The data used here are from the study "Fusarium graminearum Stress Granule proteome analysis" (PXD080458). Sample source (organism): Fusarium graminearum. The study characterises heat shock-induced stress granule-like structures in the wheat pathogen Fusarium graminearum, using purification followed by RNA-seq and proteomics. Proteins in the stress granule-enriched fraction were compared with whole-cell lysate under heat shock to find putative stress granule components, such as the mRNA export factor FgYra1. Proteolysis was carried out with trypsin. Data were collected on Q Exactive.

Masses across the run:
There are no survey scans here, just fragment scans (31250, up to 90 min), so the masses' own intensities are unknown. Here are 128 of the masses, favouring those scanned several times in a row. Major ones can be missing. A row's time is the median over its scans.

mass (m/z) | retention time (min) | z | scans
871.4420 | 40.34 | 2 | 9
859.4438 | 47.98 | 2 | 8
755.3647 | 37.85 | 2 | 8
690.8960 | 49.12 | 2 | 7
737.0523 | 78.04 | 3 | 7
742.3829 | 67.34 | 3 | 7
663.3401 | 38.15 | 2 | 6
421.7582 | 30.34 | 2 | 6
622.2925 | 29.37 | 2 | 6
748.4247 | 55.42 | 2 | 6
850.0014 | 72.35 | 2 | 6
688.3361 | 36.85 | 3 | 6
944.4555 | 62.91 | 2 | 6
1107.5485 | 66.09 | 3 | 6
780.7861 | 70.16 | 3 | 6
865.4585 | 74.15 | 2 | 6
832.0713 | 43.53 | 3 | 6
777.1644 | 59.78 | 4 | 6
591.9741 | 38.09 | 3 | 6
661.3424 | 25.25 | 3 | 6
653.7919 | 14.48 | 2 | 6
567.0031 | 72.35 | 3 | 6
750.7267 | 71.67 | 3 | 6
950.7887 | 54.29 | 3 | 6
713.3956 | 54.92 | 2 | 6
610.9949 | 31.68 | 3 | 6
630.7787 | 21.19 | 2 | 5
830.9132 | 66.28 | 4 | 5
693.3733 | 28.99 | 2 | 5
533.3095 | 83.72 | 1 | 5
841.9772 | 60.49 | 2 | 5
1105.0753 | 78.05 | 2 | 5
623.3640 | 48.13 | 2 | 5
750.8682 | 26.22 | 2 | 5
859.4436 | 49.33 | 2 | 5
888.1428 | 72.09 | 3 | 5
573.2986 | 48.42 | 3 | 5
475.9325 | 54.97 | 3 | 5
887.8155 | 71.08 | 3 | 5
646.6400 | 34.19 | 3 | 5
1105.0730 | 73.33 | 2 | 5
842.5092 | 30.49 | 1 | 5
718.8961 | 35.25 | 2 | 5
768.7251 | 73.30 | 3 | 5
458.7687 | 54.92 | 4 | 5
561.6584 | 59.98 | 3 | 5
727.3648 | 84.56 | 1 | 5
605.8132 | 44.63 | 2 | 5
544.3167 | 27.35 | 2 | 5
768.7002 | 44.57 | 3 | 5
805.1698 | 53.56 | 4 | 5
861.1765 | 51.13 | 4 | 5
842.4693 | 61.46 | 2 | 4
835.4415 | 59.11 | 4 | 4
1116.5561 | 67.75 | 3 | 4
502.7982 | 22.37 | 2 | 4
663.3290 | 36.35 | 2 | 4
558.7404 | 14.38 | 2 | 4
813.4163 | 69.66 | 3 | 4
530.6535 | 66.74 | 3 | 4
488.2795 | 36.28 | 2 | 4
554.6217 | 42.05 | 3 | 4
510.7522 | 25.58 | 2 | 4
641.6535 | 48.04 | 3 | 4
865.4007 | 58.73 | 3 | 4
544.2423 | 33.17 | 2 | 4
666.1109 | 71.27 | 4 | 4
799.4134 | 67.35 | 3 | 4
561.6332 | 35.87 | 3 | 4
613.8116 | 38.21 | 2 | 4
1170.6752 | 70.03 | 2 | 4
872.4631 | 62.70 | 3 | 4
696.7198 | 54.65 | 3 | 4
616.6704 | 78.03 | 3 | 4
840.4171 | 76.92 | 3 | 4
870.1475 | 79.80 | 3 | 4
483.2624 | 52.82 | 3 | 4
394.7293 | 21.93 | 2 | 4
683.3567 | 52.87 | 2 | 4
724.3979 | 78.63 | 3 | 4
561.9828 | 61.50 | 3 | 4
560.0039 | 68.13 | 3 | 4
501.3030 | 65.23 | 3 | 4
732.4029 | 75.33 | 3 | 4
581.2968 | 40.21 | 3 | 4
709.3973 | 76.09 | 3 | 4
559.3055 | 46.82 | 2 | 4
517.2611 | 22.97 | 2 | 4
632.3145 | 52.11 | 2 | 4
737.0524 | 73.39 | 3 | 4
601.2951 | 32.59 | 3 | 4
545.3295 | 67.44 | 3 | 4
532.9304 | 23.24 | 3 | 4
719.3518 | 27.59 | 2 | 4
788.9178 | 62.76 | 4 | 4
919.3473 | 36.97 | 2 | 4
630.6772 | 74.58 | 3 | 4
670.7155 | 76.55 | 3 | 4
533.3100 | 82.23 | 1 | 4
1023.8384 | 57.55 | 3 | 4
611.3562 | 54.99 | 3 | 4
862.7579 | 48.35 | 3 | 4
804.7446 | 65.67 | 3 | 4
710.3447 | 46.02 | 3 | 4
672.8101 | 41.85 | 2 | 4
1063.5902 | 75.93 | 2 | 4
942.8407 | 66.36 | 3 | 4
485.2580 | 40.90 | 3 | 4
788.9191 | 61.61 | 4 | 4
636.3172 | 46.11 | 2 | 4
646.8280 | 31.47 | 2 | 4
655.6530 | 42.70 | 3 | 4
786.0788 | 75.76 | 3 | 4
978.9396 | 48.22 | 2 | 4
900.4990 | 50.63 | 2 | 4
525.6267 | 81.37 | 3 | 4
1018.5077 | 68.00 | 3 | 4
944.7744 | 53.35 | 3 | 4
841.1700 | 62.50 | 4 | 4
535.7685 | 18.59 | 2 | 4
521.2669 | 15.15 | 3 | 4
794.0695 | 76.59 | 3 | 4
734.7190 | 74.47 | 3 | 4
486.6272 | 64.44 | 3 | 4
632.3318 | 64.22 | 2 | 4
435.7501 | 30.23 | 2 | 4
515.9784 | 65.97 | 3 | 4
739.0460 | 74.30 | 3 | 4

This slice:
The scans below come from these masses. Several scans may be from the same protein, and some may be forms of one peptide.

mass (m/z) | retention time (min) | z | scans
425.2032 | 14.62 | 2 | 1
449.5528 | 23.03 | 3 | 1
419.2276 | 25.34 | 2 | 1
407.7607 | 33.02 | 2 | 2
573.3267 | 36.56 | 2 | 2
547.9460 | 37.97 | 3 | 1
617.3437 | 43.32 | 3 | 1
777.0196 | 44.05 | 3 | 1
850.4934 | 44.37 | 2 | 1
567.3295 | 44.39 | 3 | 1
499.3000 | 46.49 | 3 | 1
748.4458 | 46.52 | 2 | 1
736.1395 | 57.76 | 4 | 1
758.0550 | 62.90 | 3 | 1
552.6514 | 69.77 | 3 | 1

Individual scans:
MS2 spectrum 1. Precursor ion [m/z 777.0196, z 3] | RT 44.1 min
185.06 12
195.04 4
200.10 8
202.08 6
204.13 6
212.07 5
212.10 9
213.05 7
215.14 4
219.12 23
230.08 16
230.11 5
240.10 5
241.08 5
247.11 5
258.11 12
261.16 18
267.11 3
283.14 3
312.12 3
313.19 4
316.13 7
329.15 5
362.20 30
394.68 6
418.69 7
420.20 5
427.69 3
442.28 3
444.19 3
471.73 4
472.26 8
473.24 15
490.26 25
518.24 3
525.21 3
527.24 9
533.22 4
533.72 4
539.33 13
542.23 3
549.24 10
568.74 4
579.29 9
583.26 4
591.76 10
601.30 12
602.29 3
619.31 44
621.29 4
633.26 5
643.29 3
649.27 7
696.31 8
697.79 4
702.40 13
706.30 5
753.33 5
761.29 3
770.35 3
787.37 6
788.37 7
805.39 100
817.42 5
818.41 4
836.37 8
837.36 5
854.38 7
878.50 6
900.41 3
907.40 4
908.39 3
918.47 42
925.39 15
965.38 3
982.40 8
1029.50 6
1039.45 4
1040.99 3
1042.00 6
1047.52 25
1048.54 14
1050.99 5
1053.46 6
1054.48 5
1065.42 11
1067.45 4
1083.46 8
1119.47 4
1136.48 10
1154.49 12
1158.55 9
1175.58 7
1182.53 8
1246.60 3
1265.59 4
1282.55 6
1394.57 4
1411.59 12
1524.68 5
Possible peptides: {"DNPNAHEFGTAQEIWEQTGGK": "secure"}
Source protein: Cystathionine beta-synthase (FUG_LOCUS323920, A0A4E9E9I7, Gibberella zeae)
Peak identities: 200.10 = AQ internal | 202.08 = a2 | 204.13 = y2 | 212.07 = b2-H2O | 212.10 = NP internal | 213.05 = b2-NH3 | 230.08 = b2 | 230.11 = QT internal | 240.10 = QE-H2O internal | 258.11 = QE internal | 261.16 = y3 | 267.11 = HE internal | 283.14 = PNA internal | 316.13 = WE internal | 329.15 = AQE internal | 362.20 = y4 | 394.68 = y7-NH3++ | 420.20 = PNAH internal | 444.19 = WEQ internal | 472.26 = y5-H2O | 473.24 = y5-NH3 | 490.26 = y5 | 533.22 = b10-H2O++ | 533.72 = b10-NH3++ | 542.23 = b10++ | 549.24 = PNAHE internal | 568.74 = b11-H2O++ | 579.29 = y10-H2O++ | 601.30 = y6-H2O | 619.31 = y6 | 633.26 = b12-NH3++ | 649.27 = b6 | 696.31 = PNAHEF internal | 697.79 = b13-NH3++ | 706.30 = b13++ | 761.29 = b7-NH3 | 787.37 = y7-H2O | 805.39 = y7 | 918.47 = y8 | 965.38 = b9-NH3 | 982.40 = b9 | 1029.50 = y9-H2O | 1047.52 = y9 | 1136.48 = b11-H2O | 1154.49 = b11 | 1158.55 = y10-NH3 | 1175.58 = y10 | 1246.60 = y11 | 1282.55 = b12 | 1394.57 = b13-NH3 | 1411.59 = b13 | 1524.68 = b14

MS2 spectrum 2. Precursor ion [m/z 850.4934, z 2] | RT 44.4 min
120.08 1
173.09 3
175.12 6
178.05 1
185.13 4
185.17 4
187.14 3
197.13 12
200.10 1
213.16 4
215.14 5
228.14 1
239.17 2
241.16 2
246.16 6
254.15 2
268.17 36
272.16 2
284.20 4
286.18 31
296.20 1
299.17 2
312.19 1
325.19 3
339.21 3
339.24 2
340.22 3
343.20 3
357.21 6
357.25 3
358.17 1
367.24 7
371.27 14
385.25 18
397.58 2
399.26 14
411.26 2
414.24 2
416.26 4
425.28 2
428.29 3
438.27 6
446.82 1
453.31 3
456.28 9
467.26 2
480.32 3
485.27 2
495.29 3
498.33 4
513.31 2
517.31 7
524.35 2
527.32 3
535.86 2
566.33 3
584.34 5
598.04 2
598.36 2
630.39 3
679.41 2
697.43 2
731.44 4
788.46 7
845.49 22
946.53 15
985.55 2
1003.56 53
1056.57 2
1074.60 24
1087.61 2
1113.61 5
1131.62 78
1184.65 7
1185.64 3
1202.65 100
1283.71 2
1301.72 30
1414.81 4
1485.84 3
Possible peptides: {"ITALVAGAGTGGTITGIAR": "probable"}
Source protein: Cystathionine beta-synthase (FUG_LOCUS323920, A0A4E9E9I7, Gibberella zeae)
Peak identities: 173.09 = TA internal | 175.12 = y1 | 185.13 = AL internal | 185.17 = LV-CO internal | 187.14 = a2 | 197.13 = b2-H2O | 200.10 = AGA internal | 213.16 = LV internal | 215.14 = b2 | 228.14 = VAG internal | 246.16 = y2 | 254.15 = GTI-H2O internal | 268.17 = b3-H2O | 272.16 = GTI internal | 284.20 = ALV internal | 286.18 = b3 | 299.17 = VAGA internal | 343.20 = TGIA internal | 371.27 = a4 | 385.25 = TALV internal | 399.26 = b4 | 414.24 = y9-H2O++ | 416.26 = y4 | 480.32 = b5-H2O | 498.33 = b5 | 517.31 = y5 | 630.39 = y6 | 679.41 = b8-H2O | 697.43 = b8 | 731.44 = y7 | 788.46 = y8 | 845.49 = y9 | 946.53 = y10 | 985.55 = y11-H2O | 1003.56 = y11 | 1074.60 = y12 | 1113.61 = y13-H2O | 1131.62 = y13 | 1184.65 = y14-H2O | 1185.64 = y14-NH3 | 1202.65 = y14 | 1283.71 = y15-H2O | 1301.72 = y15 | 1414.81 = y16 | 1485.84 = y17

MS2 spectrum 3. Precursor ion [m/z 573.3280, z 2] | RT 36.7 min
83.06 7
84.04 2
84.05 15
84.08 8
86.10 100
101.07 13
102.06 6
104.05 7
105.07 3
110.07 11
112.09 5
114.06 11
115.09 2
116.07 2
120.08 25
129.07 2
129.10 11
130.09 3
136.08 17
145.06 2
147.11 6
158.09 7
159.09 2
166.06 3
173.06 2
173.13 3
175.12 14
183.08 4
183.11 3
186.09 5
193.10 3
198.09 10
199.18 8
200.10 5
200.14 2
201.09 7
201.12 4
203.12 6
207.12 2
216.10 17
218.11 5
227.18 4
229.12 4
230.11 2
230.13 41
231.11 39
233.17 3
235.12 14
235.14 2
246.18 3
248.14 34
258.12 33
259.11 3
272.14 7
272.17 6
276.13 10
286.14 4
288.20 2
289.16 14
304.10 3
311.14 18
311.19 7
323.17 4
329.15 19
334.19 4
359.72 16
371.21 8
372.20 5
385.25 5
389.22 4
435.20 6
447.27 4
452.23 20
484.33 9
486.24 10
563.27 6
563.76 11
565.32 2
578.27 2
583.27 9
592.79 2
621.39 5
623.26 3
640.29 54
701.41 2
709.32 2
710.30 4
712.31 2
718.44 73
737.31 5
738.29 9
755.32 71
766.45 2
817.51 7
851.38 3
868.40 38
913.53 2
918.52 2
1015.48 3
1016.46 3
Possible peptides: {"(ac)-ASQVPHVLPR": "probable"}
Source protein: Cystathionine beta-synthase (FUG_LOCUS323920, A0A4E9E9I7, Gibberella zeae)
Peak identities: 84.05 = imm(Q-NH3) | 86.10 = imm(L/I) | 101.07 = imm(Q) | 110.07 = imm(H) | 112.09 = imm(R-NH3) | 114.06 = b1 | 158.09 = y1-NH3 | 175.12 = y1 | 183.08 = b2-H2O | 201.09 = b2 | 272.17 = y2 | 311.14 = b3-H2O | 311.19 = y5++ | 329.15 = b3 | 334.19 = VPH internal | 359.72 = y6++ | 372.20 = b7-H2O++ | 385.25 = y3 | 447.27 = PHVL internal | 484.33 = y4 | 621.39 = y5 | 701.41 = y6-NH3 | 718.44 = y6 | 817.51 = y7

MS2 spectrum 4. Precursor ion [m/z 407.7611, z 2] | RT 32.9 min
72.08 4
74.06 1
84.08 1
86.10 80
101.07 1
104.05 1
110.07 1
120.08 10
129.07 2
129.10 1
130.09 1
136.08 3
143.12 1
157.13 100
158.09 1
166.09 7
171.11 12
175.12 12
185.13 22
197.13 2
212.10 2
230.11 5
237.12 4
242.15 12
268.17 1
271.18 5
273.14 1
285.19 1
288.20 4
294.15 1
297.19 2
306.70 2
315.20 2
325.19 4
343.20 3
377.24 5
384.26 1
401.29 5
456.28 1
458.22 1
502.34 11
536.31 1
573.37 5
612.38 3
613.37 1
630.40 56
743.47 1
Possible peptides: {"ALGATIIR": "secure"}
Source protein: Cystathionine beta-synthase (FUG_LOCUS323920, A0A4E9E9I7, Gibberella zeae)
Peak identities: 74.06 = imm(T) | 86.10 = imm(L/I) | 101.07 = GA-CO internal | 129.07 = GA internal | 143.12 = LG-CO internal | 157.13 = a2 | 158.09 = y1-NH3 | 171.11 = LG internal | 175.12 = y1 | 185.13 = b2 | 212.10 = GAT-H2O internal | 230.11 = GAT internal | 242.15 = b3 | 271.18 = y2-NH3 | 288.20 = y2 | 306.70 = y6-H2O++ | 343.20 = LGAT internal | 384.26 = y3-NH3 | 401.29 = y3 | 502.34 = y4 | 573.37 = y5 | 612.38 = y6-H2O | 613.37 = y6-NH3 | 630.40 = y6

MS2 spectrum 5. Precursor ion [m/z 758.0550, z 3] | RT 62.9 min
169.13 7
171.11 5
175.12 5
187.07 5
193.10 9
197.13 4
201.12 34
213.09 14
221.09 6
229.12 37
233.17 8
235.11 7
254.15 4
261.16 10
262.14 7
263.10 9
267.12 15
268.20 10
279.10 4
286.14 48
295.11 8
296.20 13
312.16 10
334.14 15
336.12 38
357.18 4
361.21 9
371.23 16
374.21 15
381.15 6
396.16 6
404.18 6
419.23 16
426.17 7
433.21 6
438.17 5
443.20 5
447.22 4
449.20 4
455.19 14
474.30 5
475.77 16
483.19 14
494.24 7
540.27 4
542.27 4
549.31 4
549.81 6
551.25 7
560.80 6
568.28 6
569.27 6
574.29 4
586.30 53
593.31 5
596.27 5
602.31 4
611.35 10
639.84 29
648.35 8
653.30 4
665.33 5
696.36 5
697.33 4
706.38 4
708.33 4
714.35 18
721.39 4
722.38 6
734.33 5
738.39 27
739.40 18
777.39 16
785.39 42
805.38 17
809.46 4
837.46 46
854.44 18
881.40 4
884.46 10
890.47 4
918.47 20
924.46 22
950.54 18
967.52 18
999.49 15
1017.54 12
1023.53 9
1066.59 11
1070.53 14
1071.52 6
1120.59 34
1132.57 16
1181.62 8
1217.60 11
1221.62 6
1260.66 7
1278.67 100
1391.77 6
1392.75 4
Possible peptides: {"VEGIGYDFIPDVLDQHIVDK": "secure"}
Source protein: Cystathionine beta-synthase (FUG_LOCUS323920, A0A4E9E9I7, Gibberella zeae)
Peak identities: 201.12 = a2 | 229.12 = b2 | 262.14 = y2 | 286.14 = b3 | 312.16 = PDV internal | 336.12 = GYD internal | 357.18 = LDQ internal | 361.21 = y3 | 381.15 = DQH internal | 426.17 = YDF internal | 449.20 = IGYD internal | 474.30 = y4 | 483.19 = GYDF internal | 494.24 = LDQH internal | 540.27 = PDVLD internal | 611.35 = y5 | 639.84 = y11++ | 722.38 = y6-NH3 | 734.33 = b7 | 739.40 = y6 | 854.44 = y7 | 881.40 = b8 | 967.52 = y8 | 1066.59 = y9 | 1181.62 = y10 | 1260.66 = y11-H2O | 1278.67 = y11 | 1391.77 = y12

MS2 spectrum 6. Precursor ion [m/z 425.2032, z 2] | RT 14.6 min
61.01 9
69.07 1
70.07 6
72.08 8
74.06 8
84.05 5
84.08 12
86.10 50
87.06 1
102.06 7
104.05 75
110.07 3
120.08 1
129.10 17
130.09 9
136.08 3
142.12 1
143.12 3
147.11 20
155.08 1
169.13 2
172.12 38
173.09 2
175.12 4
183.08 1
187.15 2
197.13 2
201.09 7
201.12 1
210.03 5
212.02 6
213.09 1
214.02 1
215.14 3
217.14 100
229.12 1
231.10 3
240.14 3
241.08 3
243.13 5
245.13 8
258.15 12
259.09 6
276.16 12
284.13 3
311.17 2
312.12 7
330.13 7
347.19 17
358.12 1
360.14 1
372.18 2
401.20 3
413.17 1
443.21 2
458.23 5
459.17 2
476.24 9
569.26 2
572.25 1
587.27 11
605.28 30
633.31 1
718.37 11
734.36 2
Possible peptides: {"MIEEAEK": "secure"}
Source protein: Cystathionine beta-synthase (FUG_LOCUS323920, A0A4E9E9I7, Gibberella zeae)
Peak identities: 84.05 = imm(E-H2O) | 84.08 = imm(K-NH3) | 86.10 = imm(L/I) | 102.06 = imm(E) | 104.05 = imm(M) | 129.10 = y1-H2O | 130.09 = y1-NH3 | 147.11 = y1 | 173.09 = EA-CO internal | 183.08 = EA-H2O internal | 201.09 = EA internal | 215.14 = IE-CO internal | 217.14 = a2 | 231.10 = EE-CO internal | 241.08 = EE-H2O internal | 243.13 = IE internal | 245.13 = b2 | 258.15 = y2-H2O | 259.09 = EE internal | 276.16 = y2 | 312.12 = EEA-H2O internal | 330.13 = EEA internal | 347.19 = y3 | 372.18 = IEE internal | 443.21 = IEEA internal | 458.23 = y4-H2O | 459.17 = EEAE internal | 476.24 = y4 | 587.27 = y5-H2O | 605.28 = y5 | 718.37 = y6

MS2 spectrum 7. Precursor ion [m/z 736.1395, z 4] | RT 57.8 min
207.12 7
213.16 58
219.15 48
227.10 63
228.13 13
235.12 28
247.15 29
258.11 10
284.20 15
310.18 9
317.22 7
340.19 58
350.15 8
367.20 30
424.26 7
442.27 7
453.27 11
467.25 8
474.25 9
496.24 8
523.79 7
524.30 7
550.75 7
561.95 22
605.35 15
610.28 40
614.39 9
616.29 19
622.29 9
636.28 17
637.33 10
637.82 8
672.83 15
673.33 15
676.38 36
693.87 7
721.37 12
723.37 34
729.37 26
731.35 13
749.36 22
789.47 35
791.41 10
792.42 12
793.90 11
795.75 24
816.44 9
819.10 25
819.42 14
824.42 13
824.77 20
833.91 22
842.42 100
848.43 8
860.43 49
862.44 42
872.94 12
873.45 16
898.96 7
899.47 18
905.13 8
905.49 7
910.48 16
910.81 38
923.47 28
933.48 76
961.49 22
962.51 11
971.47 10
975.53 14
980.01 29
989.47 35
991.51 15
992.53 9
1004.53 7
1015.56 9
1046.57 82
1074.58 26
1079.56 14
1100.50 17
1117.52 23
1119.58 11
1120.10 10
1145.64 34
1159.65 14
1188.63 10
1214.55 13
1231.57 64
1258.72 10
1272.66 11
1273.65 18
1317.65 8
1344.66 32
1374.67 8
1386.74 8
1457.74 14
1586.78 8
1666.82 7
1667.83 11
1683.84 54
Possible peptides: {"VIAADPHGSILALPELLNQEHINEGYK": "secure"}
Source protein: Cystathionine beta-synthase (FUG_LOCUS323920, A0A4E9E9I7, Gibberella zeae)
Peak identities: 207.12 = PH-CO internal | 213.16 = b2 | 227.10 = PE internal | 228.13 = LN internal | 235.12 = PH internal | 258.11 = QE internal | 284.20 = b3 | 310.18 = y2 | 340.19 = LPE internal | 350.15 = DPH internal | 367.20 = y3 | 453.27 = LPEL internal | 496.24 = y4 | 550.75 = y9-NH3++ | 561.95 = y14+++ | 610.28 = y5 | 616.29 = y10++ | 672.83 = y11++ | 673.33 = y11++ 13C | 723.37 = y6 | 729.37 = y12++ | 792.42 = y21+++ | 793.90 = y13++ | 824.77 = y22+++ | 833.91 = y14-NH3++ | 842.42 = y14++ | 848.43 = b9 | 860.43 = y7 | 898.96 = y15++ | 910.48 = y25+++ | 910.81 = y25+++ 13C | 971.47 = y8-H2O | 989.47 = y8 | 1100.50 = y9-NH3 | 1117.52 = y9 | 1119.58 = y20++ | 1145.64 = b12 | 1214.55 = y10-NH3 | 1231.57 = y10 | 1258.72 = b13 | 1344.66 = y11 | 1457.74 = y12 | 1586.78 = y13 | 1666.82 = y14-NH3 | 1667.83 = y14-NH3 13C | 1683.84 = y14

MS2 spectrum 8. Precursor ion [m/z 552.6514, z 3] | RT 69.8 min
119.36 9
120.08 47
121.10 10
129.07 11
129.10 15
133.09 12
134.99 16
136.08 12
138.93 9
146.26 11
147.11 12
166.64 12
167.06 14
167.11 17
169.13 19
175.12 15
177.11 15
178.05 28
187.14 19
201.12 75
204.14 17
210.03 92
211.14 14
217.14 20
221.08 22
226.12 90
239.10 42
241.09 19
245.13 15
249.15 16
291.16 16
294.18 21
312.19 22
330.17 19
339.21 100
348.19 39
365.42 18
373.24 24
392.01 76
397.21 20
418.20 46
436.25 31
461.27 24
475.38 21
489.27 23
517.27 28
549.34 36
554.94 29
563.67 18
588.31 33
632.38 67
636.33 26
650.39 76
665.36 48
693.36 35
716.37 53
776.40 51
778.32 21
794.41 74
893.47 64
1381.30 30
Possible peptides: no confident match

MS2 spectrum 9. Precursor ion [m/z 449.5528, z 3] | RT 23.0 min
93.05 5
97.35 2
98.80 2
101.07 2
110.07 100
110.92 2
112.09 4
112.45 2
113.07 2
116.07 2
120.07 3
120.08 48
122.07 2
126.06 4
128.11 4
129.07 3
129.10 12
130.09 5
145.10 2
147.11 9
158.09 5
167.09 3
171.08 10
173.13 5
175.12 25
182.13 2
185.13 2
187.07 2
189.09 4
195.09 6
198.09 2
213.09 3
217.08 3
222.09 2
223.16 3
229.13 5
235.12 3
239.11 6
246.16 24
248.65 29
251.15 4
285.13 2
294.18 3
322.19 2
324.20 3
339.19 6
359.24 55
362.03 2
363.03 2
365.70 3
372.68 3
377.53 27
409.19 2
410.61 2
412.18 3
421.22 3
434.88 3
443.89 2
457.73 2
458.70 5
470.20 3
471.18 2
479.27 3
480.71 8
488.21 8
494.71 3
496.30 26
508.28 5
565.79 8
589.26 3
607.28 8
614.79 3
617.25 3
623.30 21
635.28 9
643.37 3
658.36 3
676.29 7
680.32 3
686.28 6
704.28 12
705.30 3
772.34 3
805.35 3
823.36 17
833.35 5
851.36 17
Possible peptides: {"TDDRESFHLAR": "secure"}
Source protein: Cystathionine beta-synthase (FUG_LOCUS323920, A0A4E9E9I7, Gibberella zeae)
Peak identities: 110.07 = imm(H) | 112.09 = imm(R-NH3) | 120.08 = imm(F) | 158.09 = y1-NH3 | 175.12 = y1 | 185.13 = LA internal | 189.09 = a2 | 217.08 = b2 | 223.16 = HL-CO internal | 229.13 = y2-NH3 | 246.16 = y2 | 248.65 = y4++ | 251.15 = HL internal | 285.13 = FH internal | 322.19 = y5++ | 339.19 = y8+++ | 359.24 = y3 | 365.70 = y6++ | 377.53 = y9+++ | 421.22 = y7-H2O++ | 470.20 = b4-H2O | 471.18 = b4-NH3 | 479.27 = y4-NH3 | 488.21 = b4 | 494.71 = b8++ | 496.30 = y4 | 508.28 = y8++ | 565.79 = y9++ | 589.26 = a5 | 614.79 = y10-NH3++ | 617.25 = b5 | 623.30 = y10++ | 643.37 = y5 | 676.29 = a6 | 686.28 = b6-H2O | 704.28 = b6 | 823.36 = a7 | 833.35 = b7-H2O | 851.36 = b7

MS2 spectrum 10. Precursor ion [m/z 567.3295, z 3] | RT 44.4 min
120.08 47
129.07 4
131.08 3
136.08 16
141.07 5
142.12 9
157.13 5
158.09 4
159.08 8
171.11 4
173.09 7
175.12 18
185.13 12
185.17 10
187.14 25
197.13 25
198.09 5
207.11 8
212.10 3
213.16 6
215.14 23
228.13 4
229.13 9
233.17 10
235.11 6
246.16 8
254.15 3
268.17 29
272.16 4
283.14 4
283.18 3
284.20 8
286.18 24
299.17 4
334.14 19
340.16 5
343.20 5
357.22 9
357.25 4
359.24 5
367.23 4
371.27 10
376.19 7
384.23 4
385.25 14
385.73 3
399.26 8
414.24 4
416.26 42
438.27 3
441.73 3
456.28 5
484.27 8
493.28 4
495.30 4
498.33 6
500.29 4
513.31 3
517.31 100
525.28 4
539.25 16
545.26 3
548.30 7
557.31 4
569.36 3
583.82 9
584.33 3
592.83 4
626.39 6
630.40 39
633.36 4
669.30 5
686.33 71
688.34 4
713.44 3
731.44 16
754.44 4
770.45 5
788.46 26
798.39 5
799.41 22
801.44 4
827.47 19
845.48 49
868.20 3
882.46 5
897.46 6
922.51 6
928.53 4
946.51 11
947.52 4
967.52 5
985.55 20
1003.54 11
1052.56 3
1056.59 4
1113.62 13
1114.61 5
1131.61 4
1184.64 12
Same neutral mass as scan 2, at another charge and at about the same time. Shared peaks include scan 2's y4, y5, y6, y7, y8, y9, y11 and y13.
Possible peptides: {"ITALVAGAGTGGTITGIAR": "secure"}
Source protein: Cystathionine beta-synthase (FUG_LOCUS323920, A0A4E9E9I7, Gibberella zeae)
Peak identities: 129.07 = AG internal | 131.08 = GT-CO internal | 141.07 = GT-H2O internal | 157.13 = AL-CO internal | 158.09 = y1-NH3 | 159.08 = GT internal | 171.11 = VA internal | 173.09 = TA internal | 175.12 = y1 | 185.13 = AL internal | 185.17 = LV-CO internal | 187.14 = a2 | 197.13 = b2-H2O | 213.16 = LV internal | 215.14 = b2 | 228.13 = VAG internal | 229.13 = y2-NH3 | 246.16 = y2 | 254.15 = GTI-H2O internal | 268.17 = b3-H2O | 272.16 = GTI internal | 284.20 = ALV internal | 286.18 = b3 | 299.17 = VAGA internal | 343.20 = TGIA internal | 357.22 = y7-H2O++ | 359.24 = y3 | 371.27 = a4 | 385.25 = TALV internal | 385.73 = y8-H2O++ | 399.26 = b4 | 414.24 = y9-H2O++ | 416.26 = y4 | 493.28 = y11-H2O++ | 498.33 = b5 | 500.29 = y5-NH3 | 517.31 = y5 | 557.31 = y13-H2O++ | 569.36 = b6 | 592.83 = y14-H2O++ | 626.39 = b7 | 630.40 = y6 | 731.44 = y7 | 754.44 = b9 | 770.45 = y8-H2O | 788.46 = y8 | 827.47 = y9-H2O | 845.48 = y9 | 928.53 = y10-H2O | 985.55 = y11-H2O | 1003.54 = y11 | 1052.56 = b13-H2O | 1056.59 = y12-H2O | 1131.61 = y13 | 1184.64 = y14-H2O
Looks chimeric with: ADFIFYSNR, 2+, precursor 566.77. Ions: 334.14 = b3 | 376.19 = y3 | 539.25 = y4 | 686.33 = y5 | 799.41 = y6

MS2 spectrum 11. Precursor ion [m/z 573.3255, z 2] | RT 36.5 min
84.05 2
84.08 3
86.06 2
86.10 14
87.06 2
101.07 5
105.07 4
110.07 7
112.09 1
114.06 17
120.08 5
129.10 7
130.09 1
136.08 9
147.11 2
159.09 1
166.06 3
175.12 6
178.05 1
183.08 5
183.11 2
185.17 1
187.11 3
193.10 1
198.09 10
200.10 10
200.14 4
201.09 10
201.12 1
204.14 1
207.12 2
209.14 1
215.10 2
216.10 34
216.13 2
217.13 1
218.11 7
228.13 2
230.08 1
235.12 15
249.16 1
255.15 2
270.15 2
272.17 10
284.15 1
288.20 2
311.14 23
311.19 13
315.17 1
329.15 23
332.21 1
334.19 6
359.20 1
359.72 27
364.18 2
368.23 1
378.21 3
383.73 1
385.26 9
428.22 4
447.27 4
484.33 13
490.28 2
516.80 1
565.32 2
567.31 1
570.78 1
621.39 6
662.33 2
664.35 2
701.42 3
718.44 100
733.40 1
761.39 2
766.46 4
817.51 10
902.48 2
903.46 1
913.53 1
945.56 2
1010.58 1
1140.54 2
Same precursor as scan 3 and at about the same time. Shared peaks include scan 3's y2, y3, y4, y5, y5++, y6, y6++ and y7.
Possible peptides: {"(ac)-ASQVPHVLPR": "secure"}
Source protein: Cystathionine beta-synthase (FUG_LOCUS323920, A0A4E9E9I7, Gibberella zeae)
Peak identities: 84.05 = imm(Q-NH3) | 86.06 = a1 | 86.10 = imm(L/I) | 101.07 = imm(Q) | 110.07 = imm(H) | 112.09 = imm(R-NH3) | 114.06 = b1 | 175.12 = y1 | 183.08 = b2-H2O | 198.09 = SQ-H2O internal | 200.14 = QV-CO internal | 201.09 = b2 | 207.12 = PH-CO internal | 216.10 = SQ internal | 228.13 = QV internal | 235.12 = PH internal | 255.15 = y2-NH3 | 272.17 = y2 | 311.14 = b3-H2O | 311.19 = y5++ | 315.17 = SQV internal | 329.15 = b3 | 334.19 = VPH internal | 359.72 = y6++ | 368.23 = y3-NH3 | 385.26 = y3 | 428.22 = b4 | 447.27 = PHVL internal | 484.33 = y4 | 516.80 = y9++ | 621.39 = y5 | 662.33 = b6 | 701.42 = y6-NH3 | 718.44 = y6 | 733.40 = a7 | 761.39 = b7 | 817.51 = y7 | 945.56 = y8

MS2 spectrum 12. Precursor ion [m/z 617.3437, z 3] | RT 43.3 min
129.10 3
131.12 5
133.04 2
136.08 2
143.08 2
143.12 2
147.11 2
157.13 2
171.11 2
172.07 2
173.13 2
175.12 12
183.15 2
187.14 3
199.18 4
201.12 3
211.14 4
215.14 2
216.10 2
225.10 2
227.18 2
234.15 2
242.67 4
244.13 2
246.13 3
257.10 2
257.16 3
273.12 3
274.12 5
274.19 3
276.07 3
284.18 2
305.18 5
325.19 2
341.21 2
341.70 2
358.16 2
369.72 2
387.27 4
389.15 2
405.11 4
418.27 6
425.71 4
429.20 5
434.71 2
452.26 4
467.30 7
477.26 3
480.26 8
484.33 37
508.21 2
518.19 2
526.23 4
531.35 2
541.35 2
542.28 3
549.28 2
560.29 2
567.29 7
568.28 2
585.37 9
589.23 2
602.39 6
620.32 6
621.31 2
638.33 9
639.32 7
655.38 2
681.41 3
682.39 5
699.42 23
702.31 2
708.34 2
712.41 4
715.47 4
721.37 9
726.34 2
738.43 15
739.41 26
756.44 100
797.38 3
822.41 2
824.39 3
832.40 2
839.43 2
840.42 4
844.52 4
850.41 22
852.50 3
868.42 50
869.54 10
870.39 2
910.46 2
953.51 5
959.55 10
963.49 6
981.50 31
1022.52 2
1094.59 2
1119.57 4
Possible peptides: {"AATVHSATELIGNTPLVR": "secure"}
Source protein: Cystathionine beta-synthase (FUG_LOCUS323920, A0A4E9E9I7, Gibberella zeae)
Peak identities: 143.08 = b2 | 143.12 = IG-CO internal | 171.11 = IG internal | 172.07 = GN internal | 173.13 = TV-CO internal | 175.12 = y1 | 183.15 = PL-CO internal | 199.18 = LI-CO internal | 201.12 = TV internal | 211.14 = PL internal | 216.10 = NT internal | 225.10 = HS internal | 227.18 = LI internal | 242.67 = y4++ | 244.13 = b3 | 257.16 = y2-NH3 | 273.12 = GNT internal | 274.19 = y2 | 284.18 = y5-H2O++ | 325.19 = b4-H2O | 341.70 = y6-NH3++ | 369.72 = y7-H2O++ | 387.27 = y3 | 425.71 = b9-H2O++ | 434.71 = b9++ | 452.26 = a5 | 467.30 = y4-NH3 | 480.26 = b5 | 484.33 = y4 | 549.28 = b6-H2O | 567.29 = b6 | 585.37 = y5 | 620.32 = b7-H2O | 638.33 = b7 | 681.41 = y6-H2O | 682.39 = y6-NH3 | 699.42 = y6 | 721.37 = b8-H2O | 738.43 = y7-H2O | 739.41 = y7-NH3 | 756.44 = y7 | 840.42 = a9 | 850.41 = b9-H2O | 852.50 = y8-NH3 | 868.42 = b9 | 953.51 = a10 | 963.49 = b10-H2O | 981.50 = b10 | 1094.59 = b11

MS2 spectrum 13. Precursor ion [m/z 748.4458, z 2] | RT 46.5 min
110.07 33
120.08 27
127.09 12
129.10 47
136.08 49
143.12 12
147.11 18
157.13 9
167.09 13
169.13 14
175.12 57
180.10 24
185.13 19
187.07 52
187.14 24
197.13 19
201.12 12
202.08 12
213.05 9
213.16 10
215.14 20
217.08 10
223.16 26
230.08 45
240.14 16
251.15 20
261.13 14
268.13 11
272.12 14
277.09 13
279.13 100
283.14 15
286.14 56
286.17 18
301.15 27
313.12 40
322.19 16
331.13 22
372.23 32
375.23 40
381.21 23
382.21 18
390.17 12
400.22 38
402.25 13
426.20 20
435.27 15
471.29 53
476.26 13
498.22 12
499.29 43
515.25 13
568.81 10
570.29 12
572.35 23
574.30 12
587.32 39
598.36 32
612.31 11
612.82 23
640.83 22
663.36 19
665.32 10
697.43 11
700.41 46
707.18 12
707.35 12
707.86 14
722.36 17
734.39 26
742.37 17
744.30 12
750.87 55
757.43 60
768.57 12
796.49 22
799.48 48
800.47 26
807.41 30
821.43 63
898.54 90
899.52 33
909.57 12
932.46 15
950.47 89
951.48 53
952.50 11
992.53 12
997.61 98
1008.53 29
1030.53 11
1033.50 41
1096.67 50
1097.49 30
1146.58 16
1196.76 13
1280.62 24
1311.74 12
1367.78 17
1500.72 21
Possible peptides: {"KGDVVVVVLPDSIR": "secure"}
Source protein: Cystathionine beta-synthase (FUG_LOCUS323920, A0A4E9E9I7, Gibberella zeae)
Peak identities: 175.12 = y1 | 272.12 = GDV internal | 283.14 = b3-H2O | 301.15 = b3 | 372.23 = a4 | 375.23 = y3 | 382.21 = b4-H2O | 400.22 = b4 | 471.29 = a5 | 499.29 = b5 | 570.29 = y5-NH3 | 587.32 = y5 | 598.36 = b6 | 697.43 = b7 | 700.41 = y6 | 796.49 = b8 | 799.48 = y7 | 898.54 = y8 | 909.57 = b9 | 997.61 = y9 | 1096.67 = y10 | 1367.78 = y13

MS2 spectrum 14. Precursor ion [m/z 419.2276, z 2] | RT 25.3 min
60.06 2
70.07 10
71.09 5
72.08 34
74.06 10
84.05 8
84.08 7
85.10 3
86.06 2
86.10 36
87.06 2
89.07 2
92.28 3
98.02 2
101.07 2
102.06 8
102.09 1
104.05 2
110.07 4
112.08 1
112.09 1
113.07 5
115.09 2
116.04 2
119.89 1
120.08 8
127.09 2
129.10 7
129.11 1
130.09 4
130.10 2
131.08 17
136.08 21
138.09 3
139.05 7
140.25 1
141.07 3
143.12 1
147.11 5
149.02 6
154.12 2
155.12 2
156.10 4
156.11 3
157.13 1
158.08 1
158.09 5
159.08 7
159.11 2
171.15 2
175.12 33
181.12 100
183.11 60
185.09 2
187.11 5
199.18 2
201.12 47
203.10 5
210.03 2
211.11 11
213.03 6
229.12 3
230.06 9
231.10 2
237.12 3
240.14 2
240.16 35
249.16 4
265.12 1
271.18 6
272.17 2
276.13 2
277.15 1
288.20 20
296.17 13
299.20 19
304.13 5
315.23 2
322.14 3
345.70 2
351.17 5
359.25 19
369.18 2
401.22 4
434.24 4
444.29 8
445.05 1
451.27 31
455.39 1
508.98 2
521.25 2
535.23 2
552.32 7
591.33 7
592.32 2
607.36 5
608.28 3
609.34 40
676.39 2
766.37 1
Possible peptides: {"EVGTYLR": "probable"}
Source protein: Large ribosomal subunit protein mL49 (FUG_LOCUS356034, A0A2H3FUS0, Gibberella zeae)
Peak identities: 72.08 = imm(V) | 74.06 = imm(T) | 84.05 = imm(E-H2O) | 86.10 = imm(L/I) | 102.06 = a1 | 112.09 = imm(R-NH3) | 131.08 = GT-CO internal | 136.08 = imm(Y) | 141.07 = GT-H2O internal | 158.09 = y1-NH3 | 159.08 = GT internal | 175.12 = y1 | 201.12 = a2 | 211.11 = b2-H2O | 229.12 = b2 | 237.12 = TY-CO internal | 249.16 = YL-CO internal | 265.12 = TY internal | 271.18 = y2-NH3 | 277.15 = YL internal | 288.20 = y2 | 296.17 = y5-H2O++ | 304.13 = GTY-H2O internal | 322.14 = GTY internal | 345.70 = y6-H2O++ | 369.18 = b4-H2O | 434.24 = y3-NH3 | 451.27 = y3 | 552.32 = y4 | 591.33 = y5-H2O | 609.34 = y5

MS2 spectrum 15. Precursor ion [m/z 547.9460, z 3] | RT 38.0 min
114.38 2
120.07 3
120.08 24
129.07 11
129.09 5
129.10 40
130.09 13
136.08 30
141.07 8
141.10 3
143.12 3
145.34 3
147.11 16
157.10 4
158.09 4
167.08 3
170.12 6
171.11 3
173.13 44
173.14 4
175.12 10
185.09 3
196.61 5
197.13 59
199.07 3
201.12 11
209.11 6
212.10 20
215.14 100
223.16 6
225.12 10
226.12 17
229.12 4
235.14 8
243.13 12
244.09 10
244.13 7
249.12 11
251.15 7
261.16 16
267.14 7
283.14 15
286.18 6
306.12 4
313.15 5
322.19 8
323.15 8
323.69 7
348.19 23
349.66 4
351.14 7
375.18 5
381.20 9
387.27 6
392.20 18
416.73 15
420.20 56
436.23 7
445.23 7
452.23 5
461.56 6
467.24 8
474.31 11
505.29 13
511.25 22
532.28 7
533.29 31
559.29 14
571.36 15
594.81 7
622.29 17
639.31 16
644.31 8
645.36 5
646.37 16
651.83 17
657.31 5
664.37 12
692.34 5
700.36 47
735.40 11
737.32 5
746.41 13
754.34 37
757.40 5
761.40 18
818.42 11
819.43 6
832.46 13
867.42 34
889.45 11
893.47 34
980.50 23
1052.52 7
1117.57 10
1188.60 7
Possible peptides: {"ELPNAHILDQYSNK": "secure"}
Source protein: Cystathionine beta-synthase (FUG_LOCUS323920, A0A4E9E9I7, Gibberella zeae)
Peak identities: 129.10 = y1-H2O | 130.09 = y1-NH3 | 136.08 = imm(Y) | 147.11 = y1 | 215.14 = a2 | 225.12 = b2-H2O | 243.13 = b2 | 244.13 = y2-NH3 | 261.16 = y2 | 283.14 = PNA internal | 322.19 = AHI internal | 323.15 = NAH internal | 348.19 = y3 | 420.20 = PNAH internal | 436.23 = b8-NH3++ | 467.24 = y12+++ | 511.25 = y4 | 533.29 = PNAHI internal | 559.29 = y9++ | 594.81 = y10++ | 622.29 = y5-NH3 | 639.31 = y5 | 644.31 = b6-H2O | 646.37 = PNAHIL internal | 651.83 = y11++ | 700.36 = y12++ | 737.32 = y6-NH3 | 754.34 = y6 | 757.40 = b7-H2O | 867.42 = y7 | 980.50 = y8 | 1117.57 = y9 | 1188.60 = y10

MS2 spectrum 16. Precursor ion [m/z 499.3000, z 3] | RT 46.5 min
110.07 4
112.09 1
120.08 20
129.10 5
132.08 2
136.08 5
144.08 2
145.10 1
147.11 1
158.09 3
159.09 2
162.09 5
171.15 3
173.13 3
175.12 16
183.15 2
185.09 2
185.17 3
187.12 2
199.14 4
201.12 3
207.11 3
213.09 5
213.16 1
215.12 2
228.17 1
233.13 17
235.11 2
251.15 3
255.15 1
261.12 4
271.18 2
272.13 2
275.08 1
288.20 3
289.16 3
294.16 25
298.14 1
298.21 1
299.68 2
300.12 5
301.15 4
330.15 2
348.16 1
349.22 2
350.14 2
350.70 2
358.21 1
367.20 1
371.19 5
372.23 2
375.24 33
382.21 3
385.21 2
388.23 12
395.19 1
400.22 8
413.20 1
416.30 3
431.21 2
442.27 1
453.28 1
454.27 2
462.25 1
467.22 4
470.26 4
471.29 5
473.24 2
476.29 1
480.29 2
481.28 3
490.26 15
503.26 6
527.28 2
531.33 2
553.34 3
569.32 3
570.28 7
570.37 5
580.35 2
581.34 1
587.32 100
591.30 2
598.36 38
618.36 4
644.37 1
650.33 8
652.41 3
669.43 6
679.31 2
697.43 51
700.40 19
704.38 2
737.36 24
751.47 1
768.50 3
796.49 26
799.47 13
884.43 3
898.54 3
Same neutral mass as scan 13, in a different charge state and at about the same time. Shared peaks include that scan's b7, b8, y1, y3, y5, y6, y7 and y8.
Possible peptides: {"KGDVVVVVLPDSIR": "secure"}
Source protein: Cystathionine beta-synthase (FUG_LOCUS323920, A0A4E9E9I7, Gibberella zeae)
Peak identities: 112.09 = imm(R-NH3) | 158.09 = y1-NH3 | 171.15 = VV-CO internal | 173.13 = SI-CO internal | 175.12 = y1 | 185.09 = PD-CO internal | 185.17 = VL-CO internal | 199.14 = VV internal | 201.12 = SI internal | 213.09 = PD internal | 213.16 = VL internal | 271.18 = y2-NH3 | 288.20 = y2 | 294.16 = y5++ | 298.21 = VVV internal | 299.68 = b6++ | 300.12 = PDS internal | 301.15 = b3 | 349.22 = b7++ | 350.70 = y6++ | 358.21 = y3-NH3 | 371.19 = GDVV internal | 372.23 = a4 | 375.24 = y3 | 382.21 = b4-H2O | 400.22 = b4 | 473.24 = y4-NH3 | 481.28 = b5-H2O | 490.26 = y4 | 580.35 = b6-H2O | 587.32 = y5 | 598.36 = b6 | 669.43 = a7 | 697.43 = b7 | 700.40 = y6 | 768.50 = a8 | 796.49 = b8 | 799.47 = y7 | 898.54 = y8

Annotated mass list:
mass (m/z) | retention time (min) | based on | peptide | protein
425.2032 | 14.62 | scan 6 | MIEEAEK | Cystathionine beta-synthase (A0A4E9E9I7)
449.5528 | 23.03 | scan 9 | TDDRESFHLAR | Cystathionine beta-synthase (A0A4E9E9I7)
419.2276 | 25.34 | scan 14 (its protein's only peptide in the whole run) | EVGTYLR | Large ribosomal subunit protein mL49 (A0A2H3FUS0) (rests on one peptide)
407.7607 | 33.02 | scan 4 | ALGATIIR | Cystathionine beta-synthase (A0A4E9E9I7)
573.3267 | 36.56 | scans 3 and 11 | (ac)-ASQVPHVLPR | Cystathionine beta-synthase (A0A4E9E9I7)
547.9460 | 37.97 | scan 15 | ELPNAHILDQYSNK | Cystathionine beta-synthase (A0A4E9E9I7)
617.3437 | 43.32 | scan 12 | AATVHSATELIGNTPLVR | Cystathionine beta-synthase (A0A4E9E9I7)
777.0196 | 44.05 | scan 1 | DNPNAHEFGTAQEIWEQTGGK | Cystathionine beta-synthase (A0A4E9E9I7)
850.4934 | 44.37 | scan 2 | ITALVAGAGTGGTITGIAR | Cystathionine beta-synthase (A0A4E9E9I7)
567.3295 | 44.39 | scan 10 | ITALVAGAGTGGTITGIAR | Cystathionine beta-synthase (A0A4E9E9I7)
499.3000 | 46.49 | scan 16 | KGDVVVVVLPDSIR | Cystathionine beta-synthase (A0A4E9E9I7)
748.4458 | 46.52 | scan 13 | KGDVVVVVLPDSIR | Cystathionine beta-synthase (A0A4E9E9I7)
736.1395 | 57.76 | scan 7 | VIAADPHGSILALPELLNQEHINEGYK | Cystathionine beta-synthase (A0A4E9E9I7)
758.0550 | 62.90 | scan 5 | VEGIGYDFIPDVLDQHIVDK | Cystathionine beta-synthase (A0A4E9E9I7)
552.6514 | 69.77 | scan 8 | unlabelled | -

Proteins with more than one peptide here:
- Scans 1, 2, 3, 4, 5, 6, 7, 9, 10, 11, 12, 13, 15 and 16: 11 peptides of Cystathionine beta-synthase (FUG_LOCUS323920, A0A4E9E9I7, Gibberella zeae). These scans cover residues 2-29, 64-70, 121-128, 151-204, 215-261, 265-275 and 307-320 of its 517 residues.